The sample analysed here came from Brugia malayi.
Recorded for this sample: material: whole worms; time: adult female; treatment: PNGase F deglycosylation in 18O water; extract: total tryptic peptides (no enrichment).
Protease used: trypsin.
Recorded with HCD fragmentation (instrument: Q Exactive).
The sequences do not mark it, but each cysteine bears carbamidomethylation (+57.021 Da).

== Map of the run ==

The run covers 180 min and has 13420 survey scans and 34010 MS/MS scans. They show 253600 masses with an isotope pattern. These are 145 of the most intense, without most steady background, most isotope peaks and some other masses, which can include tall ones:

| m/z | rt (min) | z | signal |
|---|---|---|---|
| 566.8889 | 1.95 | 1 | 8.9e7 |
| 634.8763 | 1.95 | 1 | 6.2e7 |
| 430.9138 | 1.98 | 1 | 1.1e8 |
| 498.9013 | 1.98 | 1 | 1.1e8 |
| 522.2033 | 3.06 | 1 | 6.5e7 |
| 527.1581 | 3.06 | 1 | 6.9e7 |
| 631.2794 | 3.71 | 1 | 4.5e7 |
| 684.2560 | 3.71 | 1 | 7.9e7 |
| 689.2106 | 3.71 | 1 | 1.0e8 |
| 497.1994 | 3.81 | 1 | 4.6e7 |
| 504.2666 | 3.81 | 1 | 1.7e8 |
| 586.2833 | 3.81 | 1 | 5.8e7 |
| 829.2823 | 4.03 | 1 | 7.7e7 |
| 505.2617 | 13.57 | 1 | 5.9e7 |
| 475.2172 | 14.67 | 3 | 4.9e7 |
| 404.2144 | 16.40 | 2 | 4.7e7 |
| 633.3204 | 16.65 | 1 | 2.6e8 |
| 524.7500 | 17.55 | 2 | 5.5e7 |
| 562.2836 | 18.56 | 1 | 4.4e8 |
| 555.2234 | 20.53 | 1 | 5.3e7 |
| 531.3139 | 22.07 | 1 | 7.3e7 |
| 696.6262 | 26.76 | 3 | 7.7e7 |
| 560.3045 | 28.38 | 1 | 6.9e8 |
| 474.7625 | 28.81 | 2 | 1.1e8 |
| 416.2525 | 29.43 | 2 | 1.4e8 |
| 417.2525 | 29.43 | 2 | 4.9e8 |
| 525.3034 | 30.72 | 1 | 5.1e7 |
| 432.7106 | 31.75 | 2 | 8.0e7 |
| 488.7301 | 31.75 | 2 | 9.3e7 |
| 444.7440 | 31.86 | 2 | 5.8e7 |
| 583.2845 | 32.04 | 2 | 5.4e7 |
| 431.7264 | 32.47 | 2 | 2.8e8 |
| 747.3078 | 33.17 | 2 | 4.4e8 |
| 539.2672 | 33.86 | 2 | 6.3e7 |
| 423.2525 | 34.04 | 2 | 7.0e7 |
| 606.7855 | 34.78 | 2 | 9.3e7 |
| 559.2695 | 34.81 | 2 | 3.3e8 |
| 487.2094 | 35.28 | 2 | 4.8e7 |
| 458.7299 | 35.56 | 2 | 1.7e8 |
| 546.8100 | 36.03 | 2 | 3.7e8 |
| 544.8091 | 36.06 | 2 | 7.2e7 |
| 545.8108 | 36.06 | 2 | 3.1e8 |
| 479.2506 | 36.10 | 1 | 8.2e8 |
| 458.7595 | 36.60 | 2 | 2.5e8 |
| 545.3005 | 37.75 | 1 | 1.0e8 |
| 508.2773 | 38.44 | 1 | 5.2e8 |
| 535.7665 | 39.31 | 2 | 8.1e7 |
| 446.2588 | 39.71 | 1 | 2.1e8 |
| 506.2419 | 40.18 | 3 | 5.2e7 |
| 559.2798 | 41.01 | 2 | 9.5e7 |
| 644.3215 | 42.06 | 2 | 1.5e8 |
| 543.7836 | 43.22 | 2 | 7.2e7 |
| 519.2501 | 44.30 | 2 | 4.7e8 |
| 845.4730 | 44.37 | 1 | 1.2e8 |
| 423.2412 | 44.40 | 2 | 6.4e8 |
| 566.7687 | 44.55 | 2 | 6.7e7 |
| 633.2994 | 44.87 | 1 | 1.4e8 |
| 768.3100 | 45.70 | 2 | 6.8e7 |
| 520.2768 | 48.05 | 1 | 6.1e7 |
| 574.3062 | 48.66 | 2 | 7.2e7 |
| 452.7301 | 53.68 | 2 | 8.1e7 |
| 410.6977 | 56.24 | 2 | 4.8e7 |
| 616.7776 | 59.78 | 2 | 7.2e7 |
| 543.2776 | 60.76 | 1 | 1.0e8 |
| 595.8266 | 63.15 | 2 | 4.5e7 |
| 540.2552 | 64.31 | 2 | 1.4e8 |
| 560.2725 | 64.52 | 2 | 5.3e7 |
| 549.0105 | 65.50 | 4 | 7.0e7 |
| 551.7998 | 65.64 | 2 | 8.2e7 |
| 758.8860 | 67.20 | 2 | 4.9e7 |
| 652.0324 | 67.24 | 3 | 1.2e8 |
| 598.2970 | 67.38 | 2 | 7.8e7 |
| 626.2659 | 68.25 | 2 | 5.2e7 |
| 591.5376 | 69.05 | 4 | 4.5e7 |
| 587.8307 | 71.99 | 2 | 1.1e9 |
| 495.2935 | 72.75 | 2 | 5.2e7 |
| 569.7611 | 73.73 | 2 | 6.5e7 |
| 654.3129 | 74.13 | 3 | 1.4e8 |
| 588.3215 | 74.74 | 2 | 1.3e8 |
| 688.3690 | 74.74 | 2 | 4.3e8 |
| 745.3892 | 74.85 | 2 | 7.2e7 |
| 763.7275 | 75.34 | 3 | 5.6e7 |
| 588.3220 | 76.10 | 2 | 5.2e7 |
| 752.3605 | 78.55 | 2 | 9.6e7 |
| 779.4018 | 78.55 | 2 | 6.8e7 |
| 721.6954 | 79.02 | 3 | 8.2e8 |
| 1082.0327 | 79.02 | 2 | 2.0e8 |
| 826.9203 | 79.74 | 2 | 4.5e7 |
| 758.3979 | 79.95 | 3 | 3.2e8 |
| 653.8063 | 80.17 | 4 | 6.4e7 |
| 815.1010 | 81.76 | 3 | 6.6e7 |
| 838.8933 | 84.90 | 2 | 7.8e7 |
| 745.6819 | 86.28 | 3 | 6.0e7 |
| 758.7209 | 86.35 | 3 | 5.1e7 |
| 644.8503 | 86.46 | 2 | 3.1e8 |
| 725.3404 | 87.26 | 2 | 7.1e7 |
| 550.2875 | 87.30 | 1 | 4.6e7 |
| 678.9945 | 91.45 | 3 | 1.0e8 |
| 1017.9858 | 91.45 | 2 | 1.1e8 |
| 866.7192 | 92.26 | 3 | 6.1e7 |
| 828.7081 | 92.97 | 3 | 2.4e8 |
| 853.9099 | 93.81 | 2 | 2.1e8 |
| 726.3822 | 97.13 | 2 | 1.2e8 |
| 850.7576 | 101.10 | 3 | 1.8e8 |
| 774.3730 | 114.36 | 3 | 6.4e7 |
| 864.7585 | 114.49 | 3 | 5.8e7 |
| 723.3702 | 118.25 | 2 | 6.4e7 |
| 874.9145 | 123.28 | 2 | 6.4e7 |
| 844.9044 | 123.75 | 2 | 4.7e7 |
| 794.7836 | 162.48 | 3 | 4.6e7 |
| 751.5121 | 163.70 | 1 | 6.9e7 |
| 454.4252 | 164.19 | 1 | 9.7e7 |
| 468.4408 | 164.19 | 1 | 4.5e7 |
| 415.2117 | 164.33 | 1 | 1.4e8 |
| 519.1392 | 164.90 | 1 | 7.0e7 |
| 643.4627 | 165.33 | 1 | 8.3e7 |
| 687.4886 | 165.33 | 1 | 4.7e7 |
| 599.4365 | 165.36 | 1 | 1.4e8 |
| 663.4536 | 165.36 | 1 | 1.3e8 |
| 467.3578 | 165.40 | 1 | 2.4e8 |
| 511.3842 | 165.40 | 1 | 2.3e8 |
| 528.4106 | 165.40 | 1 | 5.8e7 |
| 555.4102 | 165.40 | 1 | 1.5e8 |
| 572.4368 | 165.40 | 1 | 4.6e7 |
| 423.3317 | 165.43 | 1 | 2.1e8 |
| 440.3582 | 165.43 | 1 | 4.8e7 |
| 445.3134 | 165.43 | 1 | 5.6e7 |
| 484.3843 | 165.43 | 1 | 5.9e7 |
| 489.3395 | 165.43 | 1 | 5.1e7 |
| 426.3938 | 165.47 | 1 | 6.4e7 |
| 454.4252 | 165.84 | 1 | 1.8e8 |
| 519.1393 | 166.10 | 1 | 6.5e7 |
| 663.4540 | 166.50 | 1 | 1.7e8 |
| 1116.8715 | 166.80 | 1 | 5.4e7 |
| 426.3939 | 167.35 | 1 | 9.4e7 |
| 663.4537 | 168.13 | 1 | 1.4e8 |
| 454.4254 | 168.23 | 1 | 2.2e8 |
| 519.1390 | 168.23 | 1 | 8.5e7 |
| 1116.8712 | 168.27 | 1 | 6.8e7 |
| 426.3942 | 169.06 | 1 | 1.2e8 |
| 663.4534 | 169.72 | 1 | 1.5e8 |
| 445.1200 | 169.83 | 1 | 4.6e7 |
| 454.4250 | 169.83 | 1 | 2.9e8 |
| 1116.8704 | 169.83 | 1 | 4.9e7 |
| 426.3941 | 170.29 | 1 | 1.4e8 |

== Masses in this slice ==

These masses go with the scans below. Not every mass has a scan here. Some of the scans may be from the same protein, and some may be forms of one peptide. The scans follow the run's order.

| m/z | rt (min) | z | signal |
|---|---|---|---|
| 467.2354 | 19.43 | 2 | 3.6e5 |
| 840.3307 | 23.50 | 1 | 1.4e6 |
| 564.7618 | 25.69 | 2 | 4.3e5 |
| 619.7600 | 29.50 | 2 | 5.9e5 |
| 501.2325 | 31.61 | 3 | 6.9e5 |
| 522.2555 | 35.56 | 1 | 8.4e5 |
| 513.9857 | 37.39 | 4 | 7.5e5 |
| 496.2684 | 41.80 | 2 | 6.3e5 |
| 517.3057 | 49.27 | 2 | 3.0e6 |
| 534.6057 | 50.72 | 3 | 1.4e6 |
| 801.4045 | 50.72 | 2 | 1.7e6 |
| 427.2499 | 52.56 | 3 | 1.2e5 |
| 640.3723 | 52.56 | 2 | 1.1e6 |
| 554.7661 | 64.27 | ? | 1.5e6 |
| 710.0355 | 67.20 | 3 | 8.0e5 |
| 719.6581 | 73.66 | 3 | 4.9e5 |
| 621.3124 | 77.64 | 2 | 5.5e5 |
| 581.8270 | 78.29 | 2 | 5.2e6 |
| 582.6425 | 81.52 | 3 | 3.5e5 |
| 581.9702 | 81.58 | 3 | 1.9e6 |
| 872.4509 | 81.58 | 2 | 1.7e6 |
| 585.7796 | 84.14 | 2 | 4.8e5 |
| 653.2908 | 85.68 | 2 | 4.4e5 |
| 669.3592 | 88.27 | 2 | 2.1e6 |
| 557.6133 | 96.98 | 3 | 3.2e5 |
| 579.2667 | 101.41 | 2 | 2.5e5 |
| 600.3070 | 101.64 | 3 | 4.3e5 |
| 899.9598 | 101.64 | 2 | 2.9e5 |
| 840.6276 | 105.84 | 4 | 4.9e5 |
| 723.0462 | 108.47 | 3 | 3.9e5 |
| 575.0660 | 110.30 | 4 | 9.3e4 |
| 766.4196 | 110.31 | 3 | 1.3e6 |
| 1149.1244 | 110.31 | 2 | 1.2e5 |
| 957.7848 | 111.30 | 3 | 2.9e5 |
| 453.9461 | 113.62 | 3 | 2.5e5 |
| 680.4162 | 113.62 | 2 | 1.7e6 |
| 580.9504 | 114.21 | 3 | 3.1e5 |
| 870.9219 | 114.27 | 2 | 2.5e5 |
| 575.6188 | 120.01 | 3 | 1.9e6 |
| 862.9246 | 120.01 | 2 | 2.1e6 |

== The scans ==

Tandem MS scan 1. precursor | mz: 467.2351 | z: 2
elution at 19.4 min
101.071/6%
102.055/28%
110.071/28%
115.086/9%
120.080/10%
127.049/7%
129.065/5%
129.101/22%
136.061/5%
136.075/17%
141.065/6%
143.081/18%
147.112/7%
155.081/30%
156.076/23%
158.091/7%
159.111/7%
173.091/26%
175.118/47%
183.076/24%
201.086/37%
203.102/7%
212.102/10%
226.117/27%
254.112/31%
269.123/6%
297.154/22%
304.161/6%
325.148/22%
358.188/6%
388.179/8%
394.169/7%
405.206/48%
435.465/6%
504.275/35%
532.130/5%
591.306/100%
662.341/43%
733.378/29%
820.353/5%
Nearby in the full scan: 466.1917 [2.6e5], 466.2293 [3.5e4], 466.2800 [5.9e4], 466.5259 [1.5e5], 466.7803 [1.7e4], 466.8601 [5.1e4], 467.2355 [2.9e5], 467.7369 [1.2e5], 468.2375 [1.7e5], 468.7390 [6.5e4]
Assigned peaks:
mz,ion
102.06,a1
115.09,int AA-CO
143.08,int AA
158.09,y1-NH3
173.09,a2
175.12,y1
183.08,b2-H2O
201.09,b2
254.11,b3-H2O
304.16,y2
325.15,b4-H2O
358.19,y7-H2O 2+
388.18,y3-NH3
405.21,y3
504.28,y4
591.31,y5
662.34,y6
733.38,y7
Sequence: EAAASVTER 99%
From: Bm2039, isoform c (Bm2039, A0A1I9G512)

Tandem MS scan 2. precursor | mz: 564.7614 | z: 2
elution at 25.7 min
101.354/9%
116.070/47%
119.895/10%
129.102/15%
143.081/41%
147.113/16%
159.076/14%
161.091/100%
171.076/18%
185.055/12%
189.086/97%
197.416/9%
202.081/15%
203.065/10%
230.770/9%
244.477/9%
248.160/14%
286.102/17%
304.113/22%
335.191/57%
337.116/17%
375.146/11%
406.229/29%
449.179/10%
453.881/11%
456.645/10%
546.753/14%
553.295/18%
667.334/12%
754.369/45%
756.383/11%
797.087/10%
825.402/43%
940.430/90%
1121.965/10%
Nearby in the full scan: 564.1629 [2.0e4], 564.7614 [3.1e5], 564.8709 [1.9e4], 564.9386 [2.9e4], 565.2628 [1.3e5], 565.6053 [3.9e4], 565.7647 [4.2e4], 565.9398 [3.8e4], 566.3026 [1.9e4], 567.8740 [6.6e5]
Assigned peaks:
mz,ion
129.10,y1-H2O
147.11,y1
159.08,int AS
161.09,a2
171.08,b2-H2O
185.06,int SD-H2O
189.09,b2
202.08,int SN
203.07,int SD
248.16,y2
286.10,b3-H2O
304.11,b3
335.19,y3
375.15,b4
406.23,y4
553.30,y5
667.33,y6
754.37,y7
825.40,y8
940.43,y9
Sequence: TSDASNFASTK 99%
From: Bm2039, isoform c (Bm2039, A0A1I9G512)

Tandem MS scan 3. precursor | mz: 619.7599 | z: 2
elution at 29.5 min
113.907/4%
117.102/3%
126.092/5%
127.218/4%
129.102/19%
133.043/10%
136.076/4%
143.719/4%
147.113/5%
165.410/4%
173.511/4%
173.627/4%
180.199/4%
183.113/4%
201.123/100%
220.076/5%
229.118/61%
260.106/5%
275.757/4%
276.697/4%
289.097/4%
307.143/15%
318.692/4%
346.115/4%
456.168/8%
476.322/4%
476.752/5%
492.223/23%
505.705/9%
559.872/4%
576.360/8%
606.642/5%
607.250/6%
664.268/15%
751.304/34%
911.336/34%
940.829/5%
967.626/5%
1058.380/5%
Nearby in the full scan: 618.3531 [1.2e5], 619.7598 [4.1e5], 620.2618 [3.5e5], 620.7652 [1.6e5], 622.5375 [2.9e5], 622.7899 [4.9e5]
Assigned peaks:
mz,ion
129.10,y1-H2O
133.04,imm. C(cam)
147.11,y1
201.12,a2
229.12,b2
260.11,int VC
289.10,int QC
307.14,y2
346.12,int GQC
456.17,y8 2+
492.22,y4
505.71,y9 2+
607.25,y5
664.27,y6
751.30,y7
911.34,y8
Sequence: DLVCSGN[Deamidated]GQCK 99%
From: EGF-like domain containing protein (Bm1972, A0A4E9EYU9)

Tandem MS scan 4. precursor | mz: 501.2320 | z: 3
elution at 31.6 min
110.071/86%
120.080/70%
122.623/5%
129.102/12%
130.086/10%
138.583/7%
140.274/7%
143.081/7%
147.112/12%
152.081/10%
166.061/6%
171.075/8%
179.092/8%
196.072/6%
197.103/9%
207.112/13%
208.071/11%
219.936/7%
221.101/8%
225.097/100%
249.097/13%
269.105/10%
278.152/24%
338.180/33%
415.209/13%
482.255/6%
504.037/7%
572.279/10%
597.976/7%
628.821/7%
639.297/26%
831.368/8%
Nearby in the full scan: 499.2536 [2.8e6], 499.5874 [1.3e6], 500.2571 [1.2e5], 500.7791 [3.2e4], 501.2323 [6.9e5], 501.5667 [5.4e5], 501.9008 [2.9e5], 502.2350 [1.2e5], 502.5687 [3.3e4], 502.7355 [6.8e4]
Assigned peaks:
mz,ion
110.07,imm. H
120.08,imm. F
129.10,y1-H2O
130.09,y1-NH3
147.11,y1
197.10,a2
225.10,b2
269.11,int HM
278.15,y2
338.18,b3
415.21,y3
572.28,b5
639.30,y11 2+
Sequence: SHLSFSGDQQHMK 99%
From: Carboxypeptidase Q (Bm9816, A0A1U7F0Y6)

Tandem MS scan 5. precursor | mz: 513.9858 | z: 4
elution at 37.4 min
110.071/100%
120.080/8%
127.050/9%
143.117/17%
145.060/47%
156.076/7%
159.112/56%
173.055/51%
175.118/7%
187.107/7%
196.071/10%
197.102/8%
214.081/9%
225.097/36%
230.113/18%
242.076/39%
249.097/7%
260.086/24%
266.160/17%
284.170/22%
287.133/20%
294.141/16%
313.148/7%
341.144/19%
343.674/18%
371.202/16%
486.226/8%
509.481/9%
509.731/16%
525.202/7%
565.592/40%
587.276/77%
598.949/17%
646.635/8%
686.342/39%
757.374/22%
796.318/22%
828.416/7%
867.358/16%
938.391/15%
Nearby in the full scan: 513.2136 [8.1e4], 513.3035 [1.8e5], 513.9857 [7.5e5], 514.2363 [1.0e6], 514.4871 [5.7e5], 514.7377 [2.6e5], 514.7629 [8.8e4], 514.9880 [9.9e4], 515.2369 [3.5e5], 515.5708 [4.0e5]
Assigned peaks:
mz,ion
110.07,imm. H
145.06,a2
159.11,int SV-CO
173.06,b2
187.11,int SV
197.10,int HS-CO
225.10,int HS
242.08,b3-H2O
260.09,b3
266.16,y2-H2O
284.17,y2
294.14,y5 2+
341.14,b4-H2O
343.67,y6 2+
371.20,y3
486.23,y4
509.48,parent-H2O 4+
509.73,parent-NH3 4+
565.59,y17 3+
587.28,y5
646.64,y20 3+
686.34,y6
757.37,y7
828.42,y8
Sequence: N[Deamidated]GSVDGNEHSGVAAAVTDSHK 98%
From: BMA-RSP-5 (bma-rsp-5, A0A0J9XY87)

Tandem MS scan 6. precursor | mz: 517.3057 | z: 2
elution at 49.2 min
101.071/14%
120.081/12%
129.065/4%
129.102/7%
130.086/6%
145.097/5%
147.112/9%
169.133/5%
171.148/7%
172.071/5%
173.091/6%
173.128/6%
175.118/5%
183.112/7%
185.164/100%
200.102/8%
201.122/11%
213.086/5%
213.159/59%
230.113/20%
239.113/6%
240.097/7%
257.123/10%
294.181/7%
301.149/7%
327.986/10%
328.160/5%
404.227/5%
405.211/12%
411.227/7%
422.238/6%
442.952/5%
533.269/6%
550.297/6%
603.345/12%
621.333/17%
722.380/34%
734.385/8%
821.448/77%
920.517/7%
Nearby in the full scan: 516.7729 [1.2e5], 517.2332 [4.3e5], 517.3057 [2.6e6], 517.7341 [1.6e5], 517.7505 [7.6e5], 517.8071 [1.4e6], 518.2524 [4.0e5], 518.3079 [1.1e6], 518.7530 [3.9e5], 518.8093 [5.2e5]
Assigned peaks:
mz,ion
101.07,imm. Q
120.08,imm. F
129.10,y1-H2O
130.09,y1-NH3
145.10,int TA-CO
147.11,y1
173.09,int TA
173.13,int VT-CO
183.11,int VT-H2O
185.16,a2
200.10,int AQ
201.12,int VT
213.16,b2
257.12,int QQ
294.18,y2
301.15,int TAQ
328.16,int AQQ
404.23,y3-H2O
405.21,y3-NH3
411.23,y7 2+
422.24,y3
533.27,y4-NH3
550.30,y4
621.33,y5
722.38,y6
821.45,y7
920.52,y8
Sequence: IVVTAQQFK 99%
From: Carboxypeptidase Q (Bm9816, A0A1U7F0Y6)

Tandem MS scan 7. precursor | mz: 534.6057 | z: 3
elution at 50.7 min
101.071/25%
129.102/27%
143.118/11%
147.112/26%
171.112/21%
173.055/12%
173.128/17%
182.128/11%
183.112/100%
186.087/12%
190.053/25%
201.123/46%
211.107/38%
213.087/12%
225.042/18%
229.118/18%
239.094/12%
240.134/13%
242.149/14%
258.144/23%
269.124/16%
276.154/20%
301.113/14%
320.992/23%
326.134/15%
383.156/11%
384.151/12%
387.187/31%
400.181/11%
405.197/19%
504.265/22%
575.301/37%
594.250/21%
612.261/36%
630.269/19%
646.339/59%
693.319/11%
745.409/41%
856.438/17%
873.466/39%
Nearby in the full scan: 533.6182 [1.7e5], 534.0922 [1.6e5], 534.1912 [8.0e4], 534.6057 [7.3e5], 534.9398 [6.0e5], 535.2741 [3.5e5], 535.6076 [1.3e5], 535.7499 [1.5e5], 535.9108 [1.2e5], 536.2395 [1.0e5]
Assigned peaks:
mz,ion
101.07,imm. Q
129.10,y1-H2O
143.12,int VA-CO
147.11,y1
171.11,int VA
173.06,int DG
186.09,int GQ
201.12,a2
211.11,b2-H2O
229.12,b2
242.15,int VAA
258.14,y2-H2O
276.15,y2
301.11,int DGQ
326.13,b3-H2O
383.16,b4-H2O
387.19,y3-H2O
400.18,int VDGQ
405.20,y3
504.27,y4
575.30,y5
612.26,b6-H2O
630.27,b6
646.34,y6
745.41,y7
856.44,y8-NH3
873.47,y8
Sequence: EVDGQTVQVAAVEEK 99%
From: BMA-RSP-5 (bma-rsp-5, A0A0J9XY87)

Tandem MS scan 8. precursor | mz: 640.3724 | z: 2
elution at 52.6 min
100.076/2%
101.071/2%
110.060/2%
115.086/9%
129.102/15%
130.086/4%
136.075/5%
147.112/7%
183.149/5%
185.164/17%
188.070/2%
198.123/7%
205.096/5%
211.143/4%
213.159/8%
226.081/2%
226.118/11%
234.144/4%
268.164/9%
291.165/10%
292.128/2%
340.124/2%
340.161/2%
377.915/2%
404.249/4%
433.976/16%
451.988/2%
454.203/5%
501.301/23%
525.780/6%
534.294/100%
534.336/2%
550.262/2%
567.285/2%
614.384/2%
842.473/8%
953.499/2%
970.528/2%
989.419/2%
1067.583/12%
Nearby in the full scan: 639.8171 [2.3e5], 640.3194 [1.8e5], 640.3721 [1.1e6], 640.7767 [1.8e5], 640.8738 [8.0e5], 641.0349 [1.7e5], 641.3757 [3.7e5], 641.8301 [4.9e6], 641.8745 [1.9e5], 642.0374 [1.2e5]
Assigned peaks:
mz,ion
101.07,imm. Q
129.10,y1-H2O
130.09,y1-NH3
147.11,y1
183.15,int LP-CO
185.16,a2
198.12,int PQ-CO
211.14,int LP
213.16,b2
226.12,int PQ
234.14,y2
268.16,int PLG
291.17,y3
340.16,int PQN
404.25,y4
454.20,int PQNN
501.30,y5
525.78,y10-NH3 2+
534.29,y10 2+
567.29,int PQNNL
614.38,y6
842.47,y8
953.50,y9-NH3
970.53,y9
1067.58,y10
Sequence: IVPQNNLPLGSK 99%
From: EGF-like domain containing protein (Bm1972, A0A4E9EYU9)

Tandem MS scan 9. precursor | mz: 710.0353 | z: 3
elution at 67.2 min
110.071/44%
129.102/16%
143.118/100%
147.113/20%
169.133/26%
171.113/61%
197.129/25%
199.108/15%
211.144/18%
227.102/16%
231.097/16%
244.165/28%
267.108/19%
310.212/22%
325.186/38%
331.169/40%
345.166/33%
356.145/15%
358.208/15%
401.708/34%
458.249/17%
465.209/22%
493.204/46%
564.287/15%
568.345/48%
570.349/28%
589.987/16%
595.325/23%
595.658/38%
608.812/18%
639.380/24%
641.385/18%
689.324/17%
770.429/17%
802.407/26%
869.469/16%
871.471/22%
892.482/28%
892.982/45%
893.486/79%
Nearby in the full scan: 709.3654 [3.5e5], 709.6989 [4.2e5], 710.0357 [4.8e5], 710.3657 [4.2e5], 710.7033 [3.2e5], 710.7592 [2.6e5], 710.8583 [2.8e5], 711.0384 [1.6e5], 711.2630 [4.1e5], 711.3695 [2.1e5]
Assigned peaks: nothing assigned
Sequence: no peptide assigned

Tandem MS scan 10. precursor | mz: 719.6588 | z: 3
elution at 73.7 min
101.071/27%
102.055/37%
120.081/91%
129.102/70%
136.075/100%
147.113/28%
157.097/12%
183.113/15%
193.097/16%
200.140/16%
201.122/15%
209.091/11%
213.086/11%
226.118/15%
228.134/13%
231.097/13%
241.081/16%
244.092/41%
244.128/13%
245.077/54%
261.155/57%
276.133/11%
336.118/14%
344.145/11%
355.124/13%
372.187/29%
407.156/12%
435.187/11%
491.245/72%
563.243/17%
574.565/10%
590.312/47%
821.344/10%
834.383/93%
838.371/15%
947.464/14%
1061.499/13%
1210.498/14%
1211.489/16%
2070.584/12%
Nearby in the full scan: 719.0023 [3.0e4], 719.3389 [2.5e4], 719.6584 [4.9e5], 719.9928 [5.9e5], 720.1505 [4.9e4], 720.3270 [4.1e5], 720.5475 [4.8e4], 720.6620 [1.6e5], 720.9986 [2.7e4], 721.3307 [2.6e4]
Assigned peaks:
mz,ion
101.07,imm. Q
102.06,imm. E
120.08,imm. F
129.10,a2
136.08,imm. Y
147.11,y1
157.10,b2
183.11,int VT-H2O
200.14,int NL-CO
201.12,int VT
213.09,int TE-H2O
228.13,int NL
231.10,int TE
244.09,int DQ
244.13,y2-NH3
245.08,int DE
261.16,y2
276.13,int QF
336.12,int GYD
344.15,int DEV
372.19,y3-H2O
407.16,int YDQ
435.19,b4
491.25,y4
563.24,b5
590.31,y5
821.34,b7-NH3
834.38,y7
838.37,b7
947.46,y8
1061.50,y9
1210.50,b10
Sequence: VGYDQFQEENLDEVTENK 99%
From: EGF-like domain containing protein (Bm1972, A0A4E9EYU9)

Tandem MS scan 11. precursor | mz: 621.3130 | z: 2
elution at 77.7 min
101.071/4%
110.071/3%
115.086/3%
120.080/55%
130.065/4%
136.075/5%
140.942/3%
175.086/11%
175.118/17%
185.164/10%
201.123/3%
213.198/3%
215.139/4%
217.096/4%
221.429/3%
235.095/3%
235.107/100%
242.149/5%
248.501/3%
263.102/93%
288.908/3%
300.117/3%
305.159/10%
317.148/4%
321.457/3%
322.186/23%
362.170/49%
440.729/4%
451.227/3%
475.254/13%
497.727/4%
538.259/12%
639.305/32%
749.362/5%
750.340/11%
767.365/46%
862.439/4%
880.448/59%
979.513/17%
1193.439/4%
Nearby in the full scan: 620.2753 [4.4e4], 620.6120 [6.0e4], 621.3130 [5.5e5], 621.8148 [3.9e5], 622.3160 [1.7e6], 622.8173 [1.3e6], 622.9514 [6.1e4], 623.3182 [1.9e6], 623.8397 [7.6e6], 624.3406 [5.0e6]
Assigned peaks:
mz,ion
101.07,imm. Q
120.08,imm. F
175.12,y1
235.11,a2
242.15,int IQ
263.10,b2
305.16,y2-NH3
322.19,y2
362.17,b3
440.73,y7 2+
451.23,y3
475.25,b4
538.26,y4
639.31,y5
749.36,y6-H2O
750.34,y6-NH3
767.37,y6
862.44,y7-H2O
880.45,y7
979.51,y8
Sequence: DFVIQTSEFR 99%
From: EGF-like domain containing protein (Bm1972, A0A4E9EYU9)

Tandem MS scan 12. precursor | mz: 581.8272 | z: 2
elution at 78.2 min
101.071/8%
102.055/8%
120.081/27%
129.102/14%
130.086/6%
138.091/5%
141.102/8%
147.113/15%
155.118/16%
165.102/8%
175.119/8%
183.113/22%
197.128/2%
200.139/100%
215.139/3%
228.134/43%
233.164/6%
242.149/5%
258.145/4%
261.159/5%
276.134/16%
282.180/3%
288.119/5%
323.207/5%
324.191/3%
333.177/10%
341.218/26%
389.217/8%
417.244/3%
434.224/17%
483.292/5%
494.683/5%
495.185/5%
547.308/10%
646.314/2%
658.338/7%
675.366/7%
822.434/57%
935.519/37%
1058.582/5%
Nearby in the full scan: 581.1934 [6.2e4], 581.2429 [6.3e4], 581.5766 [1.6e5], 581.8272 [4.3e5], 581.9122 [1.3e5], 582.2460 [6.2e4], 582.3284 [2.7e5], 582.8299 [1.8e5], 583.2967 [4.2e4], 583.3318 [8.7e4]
Assigned peaks:
mz,ion
101.07,imm. Q
102.06,imm. E
120.08,imm. F
129.10,y1-H2O
130.09,y1-NH3
147.11,y1
197.13,int IT-H2O
200.14,a2
215.14,int IT
228.13,b2
233.16,int IF-CO
242.15,int QI
258.15,y2-H2O
261.16,int IF
276.13,int FQ
288.12,int TGE
323.21,b3-H2O
324.19,b3-NH3
333.18,y3
341.22,b3
389.22,int IFQ
434.22,y4
547.31,y5
658.34,y6-NH3
675.37,y6
822.43,y7
935.52,y8
Sequence: NLIFQITGEK 99%
From: Carboxypeptidase Q (Bm9816, A0A1U7F0Y6)

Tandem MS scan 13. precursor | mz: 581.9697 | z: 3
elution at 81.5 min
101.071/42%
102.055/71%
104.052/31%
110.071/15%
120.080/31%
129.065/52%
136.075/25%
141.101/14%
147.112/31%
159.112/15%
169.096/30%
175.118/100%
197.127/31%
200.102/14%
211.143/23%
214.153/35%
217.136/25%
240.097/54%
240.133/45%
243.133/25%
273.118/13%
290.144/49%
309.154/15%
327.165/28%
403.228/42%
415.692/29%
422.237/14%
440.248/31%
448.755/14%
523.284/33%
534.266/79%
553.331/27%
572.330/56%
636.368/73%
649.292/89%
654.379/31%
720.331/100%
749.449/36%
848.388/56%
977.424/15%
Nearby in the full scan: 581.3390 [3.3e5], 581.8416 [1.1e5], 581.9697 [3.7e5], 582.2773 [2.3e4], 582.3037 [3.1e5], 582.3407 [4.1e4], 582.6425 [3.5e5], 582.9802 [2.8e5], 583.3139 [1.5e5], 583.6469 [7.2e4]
Assigned peaks:
mz,ion
101.07,imm. Q
102.06,imm. E
104.05,imm. M
141.10,int PA-CO
169.10,int PA
175.12,y1
200.10,int QA
211.14,b2
240.13,int PAA
243.13,int IE
273.12,y2-NH3
290.14,y2
327.17,int PAAS
403.23,y3
415.69,y7-H2O 2+
422.24,b5-H2O
440.25,b5
534.27,y4
553.33,b6
636.37,b7-H2O
649.29,y5
654.38,b7
720.33,y6
749.45,b8-H2O
848.39,y7
977.42,y8
Sequence: IPAASLTIEQADMIDR 99%
From: Carboxypeptidase Q (Bm9816, A0A1U7F0Y6)

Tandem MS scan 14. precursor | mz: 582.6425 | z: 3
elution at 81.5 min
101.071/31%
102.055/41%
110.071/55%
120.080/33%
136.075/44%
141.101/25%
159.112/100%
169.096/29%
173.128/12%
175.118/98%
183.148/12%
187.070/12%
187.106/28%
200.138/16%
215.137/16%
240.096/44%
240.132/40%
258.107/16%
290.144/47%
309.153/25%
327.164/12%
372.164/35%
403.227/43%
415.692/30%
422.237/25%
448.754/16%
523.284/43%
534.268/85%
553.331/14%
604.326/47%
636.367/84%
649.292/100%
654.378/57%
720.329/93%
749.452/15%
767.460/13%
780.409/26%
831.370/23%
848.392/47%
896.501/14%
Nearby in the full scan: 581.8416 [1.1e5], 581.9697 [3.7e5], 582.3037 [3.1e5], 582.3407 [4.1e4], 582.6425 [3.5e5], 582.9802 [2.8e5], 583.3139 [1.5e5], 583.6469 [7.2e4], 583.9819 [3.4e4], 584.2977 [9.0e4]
Assigned peaks:
mz,ion
101.07,imm. Q
102.06,imm. E
141.10,int PA-CO
169.10,int PA
175.12,y1
183.15,a2
187.07,int AD
215.14,int LT
240.10,int EQ-H2O
240.13,int PAA
258.11,int EQ
290.14,y2
327.16,int PAAS
403.23,y3
415.69,y7-H2O 2+
422.24,b5-H2O
534.27,y4
553.33,b6
636.37,b7-H2O
649.29,y5
654.38,b7
720.33,y6
749.45,b8-H2O
767.46,b8
848.39,y7
896.50,b9
Sequence: IPAASLTIEQADMIDR as its M+2 isotope 90%
From: Carboxypeptidase Q (Bm9816, A0A1U7F0Y6)

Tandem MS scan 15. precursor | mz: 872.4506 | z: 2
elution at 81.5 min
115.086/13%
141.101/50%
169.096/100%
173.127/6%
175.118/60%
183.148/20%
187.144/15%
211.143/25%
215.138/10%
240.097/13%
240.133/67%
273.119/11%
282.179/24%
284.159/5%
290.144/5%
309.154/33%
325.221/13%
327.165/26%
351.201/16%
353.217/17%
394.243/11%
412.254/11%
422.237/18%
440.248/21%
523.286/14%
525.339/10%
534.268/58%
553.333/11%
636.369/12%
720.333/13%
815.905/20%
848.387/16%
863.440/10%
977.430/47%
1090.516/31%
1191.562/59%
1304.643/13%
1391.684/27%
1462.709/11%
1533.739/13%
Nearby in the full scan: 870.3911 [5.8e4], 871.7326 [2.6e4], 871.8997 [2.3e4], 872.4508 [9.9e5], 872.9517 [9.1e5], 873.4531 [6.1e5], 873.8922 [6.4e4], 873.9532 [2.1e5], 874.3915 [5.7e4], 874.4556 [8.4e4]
The same neutral mass as scan 13, at another charge and at about the same time. Shared peaks include that scan's b5, b6, y1, y2, y4, y6, y7 and y8.
Assigned peaks:
mz,ion
141.10,int PA-CO
169.10,int PA
175.12,y1
183.15,a2
187.14,int LT-CO
211.14,b2
215.14,int LT
240.13,int PAA
273.12,y2-NH3
282.18,b3
290.14,y2
325.22,a4
327.17,int PAAS
353.22,b4
412.25,a5
422.24,b5-H2O
440.25,b5
525.34,a6
534.27,y4
553.33,b6
636.37,b7-H2O
720.33,y6
815.91,y15 2+
848.39,y7
863.44,parent-H2O 2+
977.43,y8
1090.52,y9
1191.56,y10
1304.64,y11
1391.68,y12
1462.71,y13
1533.74,y14
Sequence: IPAASLTIEQADMIDR 99%
From: Carboxypeptidase Q (Bm9816, A0A1U7F0Y6)

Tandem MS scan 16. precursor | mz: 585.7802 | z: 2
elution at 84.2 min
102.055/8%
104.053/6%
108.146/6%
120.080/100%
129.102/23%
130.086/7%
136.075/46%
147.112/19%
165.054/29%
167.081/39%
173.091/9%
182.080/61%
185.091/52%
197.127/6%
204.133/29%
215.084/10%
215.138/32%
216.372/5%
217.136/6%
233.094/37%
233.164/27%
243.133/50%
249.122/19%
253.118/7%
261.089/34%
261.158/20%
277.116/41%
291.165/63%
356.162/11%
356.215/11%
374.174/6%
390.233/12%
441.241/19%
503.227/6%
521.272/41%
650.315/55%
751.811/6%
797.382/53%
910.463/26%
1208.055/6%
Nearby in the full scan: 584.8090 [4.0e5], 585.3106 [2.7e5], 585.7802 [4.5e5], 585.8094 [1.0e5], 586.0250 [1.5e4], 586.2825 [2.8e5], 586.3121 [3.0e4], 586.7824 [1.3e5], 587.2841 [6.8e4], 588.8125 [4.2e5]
Assigned peaks:
mz,ion
102.06,a1
104.05,imm. M
120.08,imm. F
129.10,y1-H2O
130.09,y1-NH3
147.11,y1
204.13,y2
233.09,a2
233.16,int LF-CO
249.12,int FE-CO
261.09,b2
261.16,int LF
277.12,int FE
291.17,y3
356.16,b3-H2O
374.17,b3
390.23,y4
503.23,b4-H2O
521.27,y5
650.32,y6
797.38,y7
910.46,y8
Sequence: EMLFEMVSGK 99%
From: Bm2039, isoform c (Bm2039, A0A1I9G512)

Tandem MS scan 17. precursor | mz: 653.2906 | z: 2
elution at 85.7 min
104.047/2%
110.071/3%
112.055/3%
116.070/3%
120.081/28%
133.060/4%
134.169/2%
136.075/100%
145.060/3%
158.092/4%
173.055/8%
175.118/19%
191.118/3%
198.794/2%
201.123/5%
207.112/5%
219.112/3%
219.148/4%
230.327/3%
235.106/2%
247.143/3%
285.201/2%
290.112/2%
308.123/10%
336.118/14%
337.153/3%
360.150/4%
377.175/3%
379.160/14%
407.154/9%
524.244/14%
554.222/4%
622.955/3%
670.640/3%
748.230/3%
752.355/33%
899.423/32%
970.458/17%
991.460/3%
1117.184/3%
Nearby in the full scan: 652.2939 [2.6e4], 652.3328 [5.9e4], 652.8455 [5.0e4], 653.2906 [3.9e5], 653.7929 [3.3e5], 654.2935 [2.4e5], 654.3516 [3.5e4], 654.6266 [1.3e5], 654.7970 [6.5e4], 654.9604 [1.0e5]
Assigned peaks:
mz,ion
120.08,imm. F
136.08,imm. Y
145.06,a2
158.09,y1-NH3
173.06,b2
175.12,y1
191.12,int AF-CO
207.11,int YA-CO
219.11,int AF
219.15,int FV-CO
235.11,int YA
247.14,int FV
308.12,a3
336.12,b3
360.15,y3-NH3
377.18,y3
379.16,a4
407.15,b4
524.24,y4
554.22,b5
752.36,y6
899.42,y7
970.46,y8
Sequence: N[Deamidated]GYAFVEFSDR 98%
From: BMA-RSP-5 (bma-rsp-5, A0A0J9XY87)

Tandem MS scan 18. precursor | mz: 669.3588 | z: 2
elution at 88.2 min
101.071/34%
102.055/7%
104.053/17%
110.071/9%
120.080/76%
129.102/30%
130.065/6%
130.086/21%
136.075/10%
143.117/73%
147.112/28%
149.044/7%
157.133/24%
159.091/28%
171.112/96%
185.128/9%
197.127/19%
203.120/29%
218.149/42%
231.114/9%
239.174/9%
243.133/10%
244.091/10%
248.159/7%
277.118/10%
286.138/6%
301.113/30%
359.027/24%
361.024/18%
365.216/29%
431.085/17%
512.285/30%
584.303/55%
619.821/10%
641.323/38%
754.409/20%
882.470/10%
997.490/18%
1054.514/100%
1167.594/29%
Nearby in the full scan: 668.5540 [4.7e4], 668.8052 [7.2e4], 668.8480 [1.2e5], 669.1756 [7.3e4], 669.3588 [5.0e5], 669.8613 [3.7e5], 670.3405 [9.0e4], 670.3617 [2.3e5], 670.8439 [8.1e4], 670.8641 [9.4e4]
Assigned peaks:
mz,ion
101.07,imm. Q
102.06,imm. E
120.08,imm. F
129.10,y1-H2O
130.09,y1-NH3
143.12,a2
147.11,y1
157.13,int AI-CO
171.11,b2
185.13,int AI
218.15,y2
243.13,int IE
244.09,int DQ
277.12,int EF
286.14,int IGD
301.11,int GDQ
365.22,y3
512.29,y4
584.30,b6
619.82,y11 2+
641.32,y5
754.41,y6
882.47,y7
997.49,y8
1054.51,y9
1167.59,y10
Sequence: VAIGDQIEFFAK 99%
From: EGF-like domain containing protein (Bm1972, A0A4E9EYU9)

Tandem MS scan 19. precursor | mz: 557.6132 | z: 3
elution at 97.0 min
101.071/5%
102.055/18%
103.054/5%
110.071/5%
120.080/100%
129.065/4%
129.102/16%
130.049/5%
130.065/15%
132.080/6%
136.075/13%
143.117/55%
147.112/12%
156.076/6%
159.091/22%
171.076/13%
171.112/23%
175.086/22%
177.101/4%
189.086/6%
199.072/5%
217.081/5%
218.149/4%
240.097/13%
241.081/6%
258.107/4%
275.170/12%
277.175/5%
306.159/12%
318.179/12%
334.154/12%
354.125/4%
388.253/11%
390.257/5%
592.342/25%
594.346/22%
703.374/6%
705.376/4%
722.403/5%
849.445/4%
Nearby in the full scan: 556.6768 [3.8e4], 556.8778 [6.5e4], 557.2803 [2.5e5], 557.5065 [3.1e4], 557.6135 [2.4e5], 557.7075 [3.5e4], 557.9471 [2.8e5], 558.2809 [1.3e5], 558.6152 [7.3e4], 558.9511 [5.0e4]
Assigned peaks:
mz,ion
101.07,imm. Q
102.06,imm. E
120.08,imm. F
129.07,int GA
129.10,y1-H2O
143.12,a2
147.11,y1
159.09,imm. W
171.08,int TS-H2O
171.11,b2
189.09,int TS
199.07,int SE-H2O
217.08,int SE
218.15,y2
240.10,int EQ-H2O
258.11,int EQ
275.17,y3
306.16,int FW-CO
318.18,b3
334.15,int FW
388.25,y4
592.34,y6
703.37,y7-NH3
849.45,y8
Sequence: GIFWTSEEQGFLGAK as its M+1 isotope 99%
From: Carboxypeptidase Q (Bm9816, A0A1U7F0Y6)

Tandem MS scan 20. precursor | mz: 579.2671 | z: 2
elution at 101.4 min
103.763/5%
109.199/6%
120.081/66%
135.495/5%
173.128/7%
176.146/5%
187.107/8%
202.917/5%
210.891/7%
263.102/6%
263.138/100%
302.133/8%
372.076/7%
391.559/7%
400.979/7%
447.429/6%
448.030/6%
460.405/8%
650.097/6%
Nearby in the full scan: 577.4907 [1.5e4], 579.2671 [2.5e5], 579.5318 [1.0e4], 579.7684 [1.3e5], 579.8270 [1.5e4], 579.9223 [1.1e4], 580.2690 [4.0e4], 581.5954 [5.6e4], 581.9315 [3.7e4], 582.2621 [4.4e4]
Assigned peaks:
mz,ion
120.08,imm. F
187.11,b2
263.10,int DF
263.14,y2
302.13,b3
Sequence: VSDFFQGNPF 45%
From: Bm2039, isoform c (Bm2039, A0A1I9G512), if the peptide is right

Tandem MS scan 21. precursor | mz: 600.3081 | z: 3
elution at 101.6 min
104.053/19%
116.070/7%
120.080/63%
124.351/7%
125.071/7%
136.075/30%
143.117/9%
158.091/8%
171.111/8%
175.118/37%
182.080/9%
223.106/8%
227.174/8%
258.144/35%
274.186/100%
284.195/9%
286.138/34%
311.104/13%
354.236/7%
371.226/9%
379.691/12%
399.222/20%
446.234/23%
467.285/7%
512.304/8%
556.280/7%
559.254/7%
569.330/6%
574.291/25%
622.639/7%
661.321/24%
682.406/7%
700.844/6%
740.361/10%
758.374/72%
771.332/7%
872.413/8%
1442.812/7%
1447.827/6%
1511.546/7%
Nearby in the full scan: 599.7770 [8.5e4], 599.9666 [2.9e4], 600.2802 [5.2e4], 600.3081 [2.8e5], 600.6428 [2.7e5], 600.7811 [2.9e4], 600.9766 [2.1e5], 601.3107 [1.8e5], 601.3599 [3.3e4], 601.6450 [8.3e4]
Assigned peaks:
mz,ion
104.05,imm. M
143.12,int GI-CO
158.09,y1-NH3
171.11,int GI
175.12,y1
227.17,int IL
258.14,a3
274.19,y2
284.20,int GIL
286.14,b3
371.23,a4
379.69,y7 2+
399.22,b4
446.23,y4
512.30,b5
556.28,y5-H2O
559.25,y10 2+
569.33,b6
574.29,y5
661.32,y6
682.41,b7
700.84,y13 2+
740.36,y7-H2O
758.37,y7
872.41,y8
Sequence: N[Deamidated]GILLGLMNNPSQGDVR 98%
From: Carboxypeptidase Q (Bm9816, A0A1U7F0Y6)

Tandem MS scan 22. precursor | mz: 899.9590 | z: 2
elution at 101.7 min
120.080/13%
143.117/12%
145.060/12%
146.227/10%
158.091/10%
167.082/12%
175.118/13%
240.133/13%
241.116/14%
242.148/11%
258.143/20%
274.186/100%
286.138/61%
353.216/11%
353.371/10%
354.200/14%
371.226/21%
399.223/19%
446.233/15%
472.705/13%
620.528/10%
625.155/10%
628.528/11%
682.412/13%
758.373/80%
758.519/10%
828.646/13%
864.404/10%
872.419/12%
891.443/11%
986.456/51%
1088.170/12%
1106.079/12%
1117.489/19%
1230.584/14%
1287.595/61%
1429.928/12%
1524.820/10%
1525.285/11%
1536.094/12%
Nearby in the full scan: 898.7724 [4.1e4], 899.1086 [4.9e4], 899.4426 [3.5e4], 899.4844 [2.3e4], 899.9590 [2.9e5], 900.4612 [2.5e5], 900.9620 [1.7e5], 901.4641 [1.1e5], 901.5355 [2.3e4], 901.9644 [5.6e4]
The same neutral mass as scan 21, in a different charge state and at about the same time. The peaks in common include scan 21's b3, b4, b7, y1, y2, y4, y7 and y8.
Assigned peaks:
mz,ion
145.06,a2
158.09,y1-NH3
175.12,y1
258.14,a3
274.19,y2
286.14,b3
371.23,a4
399.22,b4
446.23,y4
682.41,b7
758.37,y7
872.42,y8
891.44,parent-NH3 2+
986.46,y9
1117.49,y10
1230.58,y11
1287.60,y12
Sequence: N[Deamidated]GILLGLMNNPSQGDVR 98%
From: Carboxypeptidase Q (Bm9816, A0A1U7F0Y6)

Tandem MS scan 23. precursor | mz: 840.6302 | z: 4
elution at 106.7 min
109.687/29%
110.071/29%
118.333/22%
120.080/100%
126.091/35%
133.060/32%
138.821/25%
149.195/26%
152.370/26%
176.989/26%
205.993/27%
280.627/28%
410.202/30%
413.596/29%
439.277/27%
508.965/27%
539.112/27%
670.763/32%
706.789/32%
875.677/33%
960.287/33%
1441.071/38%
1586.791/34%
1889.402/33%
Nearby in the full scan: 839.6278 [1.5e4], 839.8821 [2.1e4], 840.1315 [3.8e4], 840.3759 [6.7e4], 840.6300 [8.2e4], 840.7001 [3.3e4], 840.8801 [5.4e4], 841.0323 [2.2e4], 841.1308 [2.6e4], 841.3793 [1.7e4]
Assigned peaks: nothing assigned
Sequence: unassigned

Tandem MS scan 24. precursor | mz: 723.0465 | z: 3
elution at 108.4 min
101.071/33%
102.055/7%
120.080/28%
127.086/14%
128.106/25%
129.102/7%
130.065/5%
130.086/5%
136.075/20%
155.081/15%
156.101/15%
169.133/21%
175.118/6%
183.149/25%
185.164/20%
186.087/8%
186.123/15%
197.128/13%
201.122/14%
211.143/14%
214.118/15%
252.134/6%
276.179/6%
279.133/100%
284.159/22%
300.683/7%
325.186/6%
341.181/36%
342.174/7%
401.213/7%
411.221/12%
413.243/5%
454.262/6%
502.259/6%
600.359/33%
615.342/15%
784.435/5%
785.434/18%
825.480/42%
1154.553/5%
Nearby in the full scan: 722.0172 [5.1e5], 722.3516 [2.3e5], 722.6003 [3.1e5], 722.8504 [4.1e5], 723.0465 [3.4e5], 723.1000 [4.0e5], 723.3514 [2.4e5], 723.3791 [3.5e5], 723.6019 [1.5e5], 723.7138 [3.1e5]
Assigned peaks:
mz,ion
101.07,imm. Q
102.06,imm. E
120.08,imm. F
175.12,y1
186.12,a2
214.12,b2
342.17,b3
401.21,y3
411.22,int PVVD
413.24,y7 2+
502.26,y4
615.34,y5
784.44,b7
825.48,y7
Sequence: NVQFPVVDPGSMAPILTPER 90%
From: Bm2039, isoform c (Bm2039, A0A1I9G512)

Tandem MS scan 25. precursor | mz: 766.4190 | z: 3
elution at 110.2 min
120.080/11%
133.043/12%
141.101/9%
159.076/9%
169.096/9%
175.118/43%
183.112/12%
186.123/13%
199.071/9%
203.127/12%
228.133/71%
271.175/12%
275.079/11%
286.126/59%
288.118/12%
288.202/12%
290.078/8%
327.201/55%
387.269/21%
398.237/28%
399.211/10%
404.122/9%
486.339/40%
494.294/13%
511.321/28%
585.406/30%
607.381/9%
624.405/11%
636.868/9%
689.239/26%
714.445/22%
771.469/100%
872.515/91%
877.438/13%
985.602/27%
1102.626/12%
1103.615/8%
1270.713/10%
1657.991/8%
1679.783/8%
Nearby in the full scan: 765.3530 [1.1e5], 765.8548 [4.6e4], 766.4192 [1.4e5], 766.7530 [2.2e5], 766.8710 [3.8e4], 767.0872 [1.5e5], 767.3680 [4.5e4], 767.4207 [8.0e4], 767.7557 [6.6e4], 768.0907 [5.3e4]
Assigned peaks:
mz,ion
133.04,imm. C(cam)
141.10,int PA-CO
159.08,int TG
169.10,int PA
175.12,y1
228.13,b2
271.18,y2-NH3
275.08,int GGC
288.12,int TGE
288.20,y2
290.08,int CE
327.20,b3
387.27,y3
398.24,int NVLA
404.12,int GGCE
486.34,y4
494.29,b5-NH3
511.32,b5
585.41,y5
607.38,b6-NH3
624.41,b6
714.45,y6
771.47,y7
872.52,y8
985.60,y9
Sequence: LNVLALGGCEPAN[Deamidated]ITGEVVVIR as its M+2 isotope 90%
From: Carboxypeptidase Q (Bm9816, A0A1U7F0Y6)

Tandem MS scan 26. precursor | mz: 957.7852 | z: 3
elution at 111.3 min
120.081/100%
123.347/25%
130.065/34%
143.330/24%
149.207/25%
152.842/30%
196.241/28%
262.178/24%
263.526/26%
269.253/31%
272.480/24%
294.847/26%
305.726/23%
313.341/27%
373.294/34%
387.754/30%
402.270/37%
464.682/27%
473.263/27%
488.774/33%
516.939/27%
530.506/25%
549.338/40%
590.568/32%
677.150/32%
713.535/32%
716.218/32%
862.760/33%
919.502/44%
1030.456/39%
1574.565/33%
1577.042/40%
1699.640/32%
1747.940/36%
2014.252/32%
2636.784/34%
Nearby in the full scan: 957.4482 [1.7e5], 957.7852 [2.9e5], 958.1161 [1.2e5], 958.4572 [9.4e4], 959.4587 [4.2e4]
Assigned peaks:
mz,ion
120.08,imm. F
402.27,y4
549.34,y5
919.50,y8
Sequence: ENTDSESNLIEFDDQTLNQQFAALK as its M+1 isotope 60%
From: Bm2039, isoform c (Bm2039, A0A1I9G512), if the peptide is right

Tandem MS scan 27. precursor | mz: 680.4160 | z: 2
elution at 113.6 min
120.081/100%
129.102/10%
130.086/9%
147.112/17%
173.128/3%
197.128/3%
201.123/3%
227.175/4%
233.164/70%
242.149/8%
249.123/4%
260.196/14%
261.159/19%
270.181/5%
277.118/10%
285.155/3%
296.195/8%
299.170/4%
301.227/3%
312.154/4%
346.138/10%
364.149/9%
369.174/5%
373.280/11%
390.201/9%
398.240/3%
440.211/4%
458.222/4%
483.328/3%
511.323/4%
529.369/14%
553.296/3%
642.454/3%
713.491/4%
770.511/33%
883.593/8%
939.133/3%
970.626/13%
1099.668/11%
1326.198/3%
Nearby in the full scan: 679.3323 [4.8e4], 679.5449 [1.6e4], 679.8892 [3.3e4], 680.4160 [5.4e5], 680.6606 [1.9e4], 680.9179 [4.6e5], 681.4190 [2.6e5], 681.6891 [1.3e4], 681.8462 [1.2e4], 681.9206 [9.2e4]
Assigned peaks:
mz,ion
120.08,imm. F
129.10,y1-H2O
130.09,y1-NH3
147.11,y1
173.13,int SL-CO
201.12,int SL
227.18,int LI
233.16,a2
242.15,int LGA
249.12,int FE-CO
260.20,y2
261.16,b2
270.18,int IGV
277.12,int FE
299.17,int GAIG
346.14,int FES-H2O
364.15,int FES
373.28,y3
390.20,b3
529.37,y5
642.45,y6
713.49,y7
770.51,y8
883.59,y9
970.63,y10
1099.67,y11
Sequence: LFESLGAIGVLIK 99%
From: Carboxypeptidase Q (Bm9816, A0A1U7F0Y6)

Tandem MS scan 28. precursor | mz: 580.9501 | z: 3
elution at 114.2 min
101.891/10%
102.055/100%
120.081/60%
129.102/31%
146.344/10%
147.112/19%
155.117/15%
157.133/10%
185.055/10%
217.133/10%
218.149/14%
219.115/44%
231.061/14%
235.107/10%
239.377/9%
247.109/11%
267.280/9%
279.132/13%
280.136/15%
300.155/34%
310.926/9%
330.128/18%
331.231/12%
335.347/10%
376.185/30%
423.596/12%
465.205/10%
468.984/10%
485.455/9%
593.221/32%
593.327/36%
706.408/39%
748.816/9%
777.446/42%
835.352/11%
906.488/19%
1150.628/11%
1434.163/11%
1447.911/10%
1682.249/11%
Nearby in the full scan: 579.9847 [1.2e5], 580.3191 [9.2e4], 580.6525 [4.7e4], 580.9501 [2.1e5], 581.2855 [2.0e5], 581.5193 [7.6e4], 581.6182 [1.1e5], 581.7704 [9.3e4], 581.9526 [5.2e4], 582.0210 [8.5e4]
Assigned peaks:
mz,ion
102.06,imm. E
120.08,imm. F
129.10,y1-H2O
147.11,y1
218.15,y2
219.12,a2
247.11,b2
300.16,int AID
330.13,int EEA
331.23,y3
376.19,int IDF
593.22,b6
593.33,y5
706.41,y6
777.45,y7
835.35,b8
906.49,y8
Sequence: M[Oxidation]VGSDSLEEAIDFLAK 99%
From: Carboxypeptidase Q (Bm9816, A0A1U7F0Y6)

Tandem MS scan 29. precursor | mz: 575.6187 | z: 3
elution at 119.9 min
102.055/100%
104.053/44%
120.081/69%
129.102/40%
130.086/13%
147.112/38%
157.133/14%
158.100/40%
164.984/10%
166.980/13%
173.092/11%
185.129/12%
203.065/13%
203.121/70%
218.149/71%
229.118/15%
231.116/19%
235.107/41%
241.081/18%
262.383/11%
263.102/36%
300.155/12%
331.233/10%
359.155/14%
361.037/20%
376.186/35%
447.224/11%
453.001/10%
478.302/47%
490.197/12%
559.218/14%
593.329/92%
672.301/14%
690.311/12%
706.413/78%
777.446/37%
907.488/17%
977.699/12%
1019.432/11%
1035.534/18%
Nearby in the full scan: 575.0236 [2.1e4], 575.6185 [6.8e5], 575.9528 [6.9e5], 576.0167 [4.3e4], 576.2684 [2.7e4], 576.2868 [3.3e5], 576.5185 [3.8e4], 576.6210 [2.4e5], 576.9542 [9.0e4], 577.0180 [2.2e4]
Compared with scan 28, the neutral mass is about 15.99 Da lighter. Recurring here: scan 28's y1, y2, y3, y5, y6 and y7. Shifted by that mass: scan 28's b2 to 231.12.
Assigned peaks:
mz,ion
102.06,imm. E
104.05,imm. M
120.08,imm. F
129.10,y1-H2O
130.09,y1-NH3
147.11,y1
157.13,int AI-CO
185.13,int AI
203.07,int SD
203.12,a2
218.15,y2
229.12,int ID
231.12,b2
235.11,int DF-CO
263.10,int DF
300.16,int AID
331.23,y3
359.16,int VGSD
376.19,int IDF
447.22,int AIDF
478.30,y4
490.20,b5
559.22,b6-H2O
593.33,y5
672.30,b7-H2O
690.31,b7
706.41,y6
777.45,y7
1019.43,b10
1035.53,y9
Sequence: MVGSDSLEEAIDFLAK 99%
From: Carboxypeptidase Q (Bm9816, A0A1U7F0Y6)

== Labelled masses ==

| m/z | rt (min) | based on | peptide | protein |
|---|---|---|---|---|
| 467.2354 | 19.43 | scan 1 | EAAASVTER | Bm2039, isoform c (A0A1I9G512) |
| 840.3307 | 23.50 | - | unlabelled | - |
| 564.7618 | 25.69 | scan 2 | TSDASNFASTK | Bm2039, isoform c (A0A1I9G512) |
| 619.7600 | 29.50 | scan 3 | DLVCSGN[Deamidated]GQCK | EGF-like domain containing protein (A0A4E9EYU9) |
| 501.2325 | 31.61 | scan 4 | SHLSFSGDQQHMK | Carboxypeptidase Q (A0A1U7F0Y6) |
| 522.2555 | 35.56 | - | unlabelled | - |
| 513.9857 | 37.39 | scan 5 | N[Deamidated]GSVDGNEHSGVAAAVTDSHK | bma-rsp-5 |
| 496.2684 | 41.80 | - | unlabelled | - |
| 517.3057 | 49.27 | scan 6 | IVVTAQQFK | Carboxypeptidase Q (A0A1U7F0Y6) |
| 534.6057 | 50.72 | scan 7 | EVDGQTVQVAAVEEK | bma-rsp-5 |
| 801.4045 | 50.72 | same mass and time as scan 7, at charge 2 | EVDGQTVQVAAVEEK | bma-rsp-5 |
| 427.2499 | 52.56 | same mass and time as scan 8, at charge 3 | IVPQNNLPLGSK | EGF-like domain containing protein (A0A4E9EYU9) |
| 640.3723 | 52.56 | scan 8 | IVPQNNLPLGSK | EGF-like domain containing protein (A0A4E9EYU9) |
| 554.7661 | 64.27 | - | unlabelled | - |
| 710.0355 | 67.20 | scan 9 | unlabelled | - |
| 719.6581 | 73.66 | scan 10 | VGYDQFQEENLDEVTENK | EGF-like domain containing protein (A0A4E9EYU9) |
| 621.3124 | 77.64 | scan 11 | DFVIQTSEFR | EGF-like domain containing protein (A0A4E9EYU9) |
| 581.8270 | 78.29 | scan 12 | NLIFQITGEK | Carboxypeptidase Q (A0A1U7F0Y6) |
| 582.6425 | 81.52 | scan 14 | IPAASLTIEQADMIDR as its M+2 isotope | Carboxypeptidase Q (A0A1U7F0Y6) |
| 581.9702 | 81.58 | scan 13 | IPAASLTIEQADMIDR | Carboxypeptidase Q (A0A1U7F0Y6) |
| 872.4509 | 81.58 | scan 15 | IPAASLTIEQADMIDR | Carboxypeptidase Q (A0A1U7F0Y6) |
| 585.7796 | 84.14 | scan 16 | EMLFEMVSGK | Bm2039, isoform c (A0A1I9G512) |
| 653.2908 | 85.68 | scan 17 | N[Deamidated]GYAFVEFSDR | bma-rsp-5 |
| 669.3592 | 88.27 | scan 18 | VAIGDQIEFFAK | EGF-like domain containing protein (A0A4E9EYU9) |
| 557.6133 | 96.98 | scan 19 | GIFWTSEEQGFLGAK as its M+1 isotope | Carboxypeptidase Q (A0A1U7F0Y6) |
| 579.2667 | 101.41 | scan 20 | VSDFFQGNPF (only a guess) | Bm2039, isoform c (A0A1I9G512), if the peptide is right |
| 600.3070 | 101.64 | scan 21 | N[Deamidated]GILLGLMNNPSQGDVR | Carboxypeptidase Q (A0A1U7F0Y6) |
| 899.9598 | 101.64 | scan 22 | N[Deamidated]GILLGLMNNPSQGDVR | Carboxypeptidase Q (A0A1U7F0Y6) |
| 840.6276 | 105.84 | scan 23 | unlabelled | - |
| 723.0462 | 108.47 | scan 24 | NVQFPVVDPGSMAPILTPER | Bm2039, isoform c (A0A1I9G512) |
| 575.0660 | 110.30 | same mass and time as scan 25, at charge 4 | LNVLALGGCEPAN[Deamidated]ITGEVVVIR as its M+2 isotope | Carboxypeptidase Q (A0A1U7F0Y6) |
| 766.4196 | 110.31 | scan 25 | LNVLALGGCEPAN[Deamidated]ITGEVVVIR as its M+2 isotope | Carboxypeptidase Q (A0A1U7F0Y6) |
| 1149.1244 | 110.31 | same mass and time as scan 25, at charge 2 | LNVLALGGCEPAN[Deamidated]ITGEVVVIR as its M+2 isotope | Carboxypeptidase Q (A0A1U7F0Y6) |
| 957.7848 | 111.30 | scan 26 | ENTDSESNLIEFDDQTLNQQFAALK as its M+1 isotope (uncertain) | Bm2039, isoform c (A0A1I9G512), if the peptide is right |
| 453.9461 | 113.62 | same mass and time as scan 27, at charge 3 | LFESLGAIGVLIK | Carboxypeptidase Q (A0A1U7F0Y6) |
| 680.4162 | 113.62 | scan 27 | LFESLGAIGVLIK | Carboxypeptidase Q (A0A1U7F0Y6) |
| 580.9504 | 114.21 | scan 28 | M[Oxidation]VGSDSLEEAIDFLAK | Carboxypeptidase Q (A0A1U7F0Y6) |
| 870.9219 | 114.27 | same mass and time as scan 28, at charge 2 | M[Oxidation]VGSDSLEEAIDFLAK | Carboxypeptidase Q (A0A1U7F0Y6) |
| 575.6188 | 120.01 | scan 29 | MVGSDSLEEAIDFLAK | Carboxypeptidase Q (A0A1U7F0Y6) |
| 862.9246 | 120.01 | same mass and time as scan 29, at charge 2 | MVGSDSLEEAIDFLAK | Carboxypeptidase Q (A0A1U7F0Y6) |

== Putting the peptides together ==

- Scans 1, 2, 16 and 24: 4 peptides of Bm2039, isoform c (Bm2039, A0A1I9G512). These scans cover residues 24-32, 185-204, 268-277 and 368-378 of its 454 residues. Scans 20 and 26 may belong here too.
- Scans 3, 8, 10, 11 and 18: 5 peptides of EGF-like domain containing protein (Bm1972, A0A4E9EYU9). These scans cover residues 84-95, 137-146, 171-182, 279-289 and 412-429 of its 516 residues.
- Scans 4, 6, 12, 13, 14, 15, 19, 21, 22, 25, 27, 28 and 29: 9 peptides of Carboxypeptidase Q (Bm9816, A0A1U7F0Y6). These scans cover residues 63-78, 116-137, 151-159, 173-185, 206-221, 248-257, 313-327, 359-371 and 383-399 of its 462 residues.
- Scans 5, 7 and 17: 3 peptides of BMA-RSP-5 (bma-rsp-5, A0A0J9XY87). These scans cover residues 36-46, 254-268 and 311-331 of its 405 residues.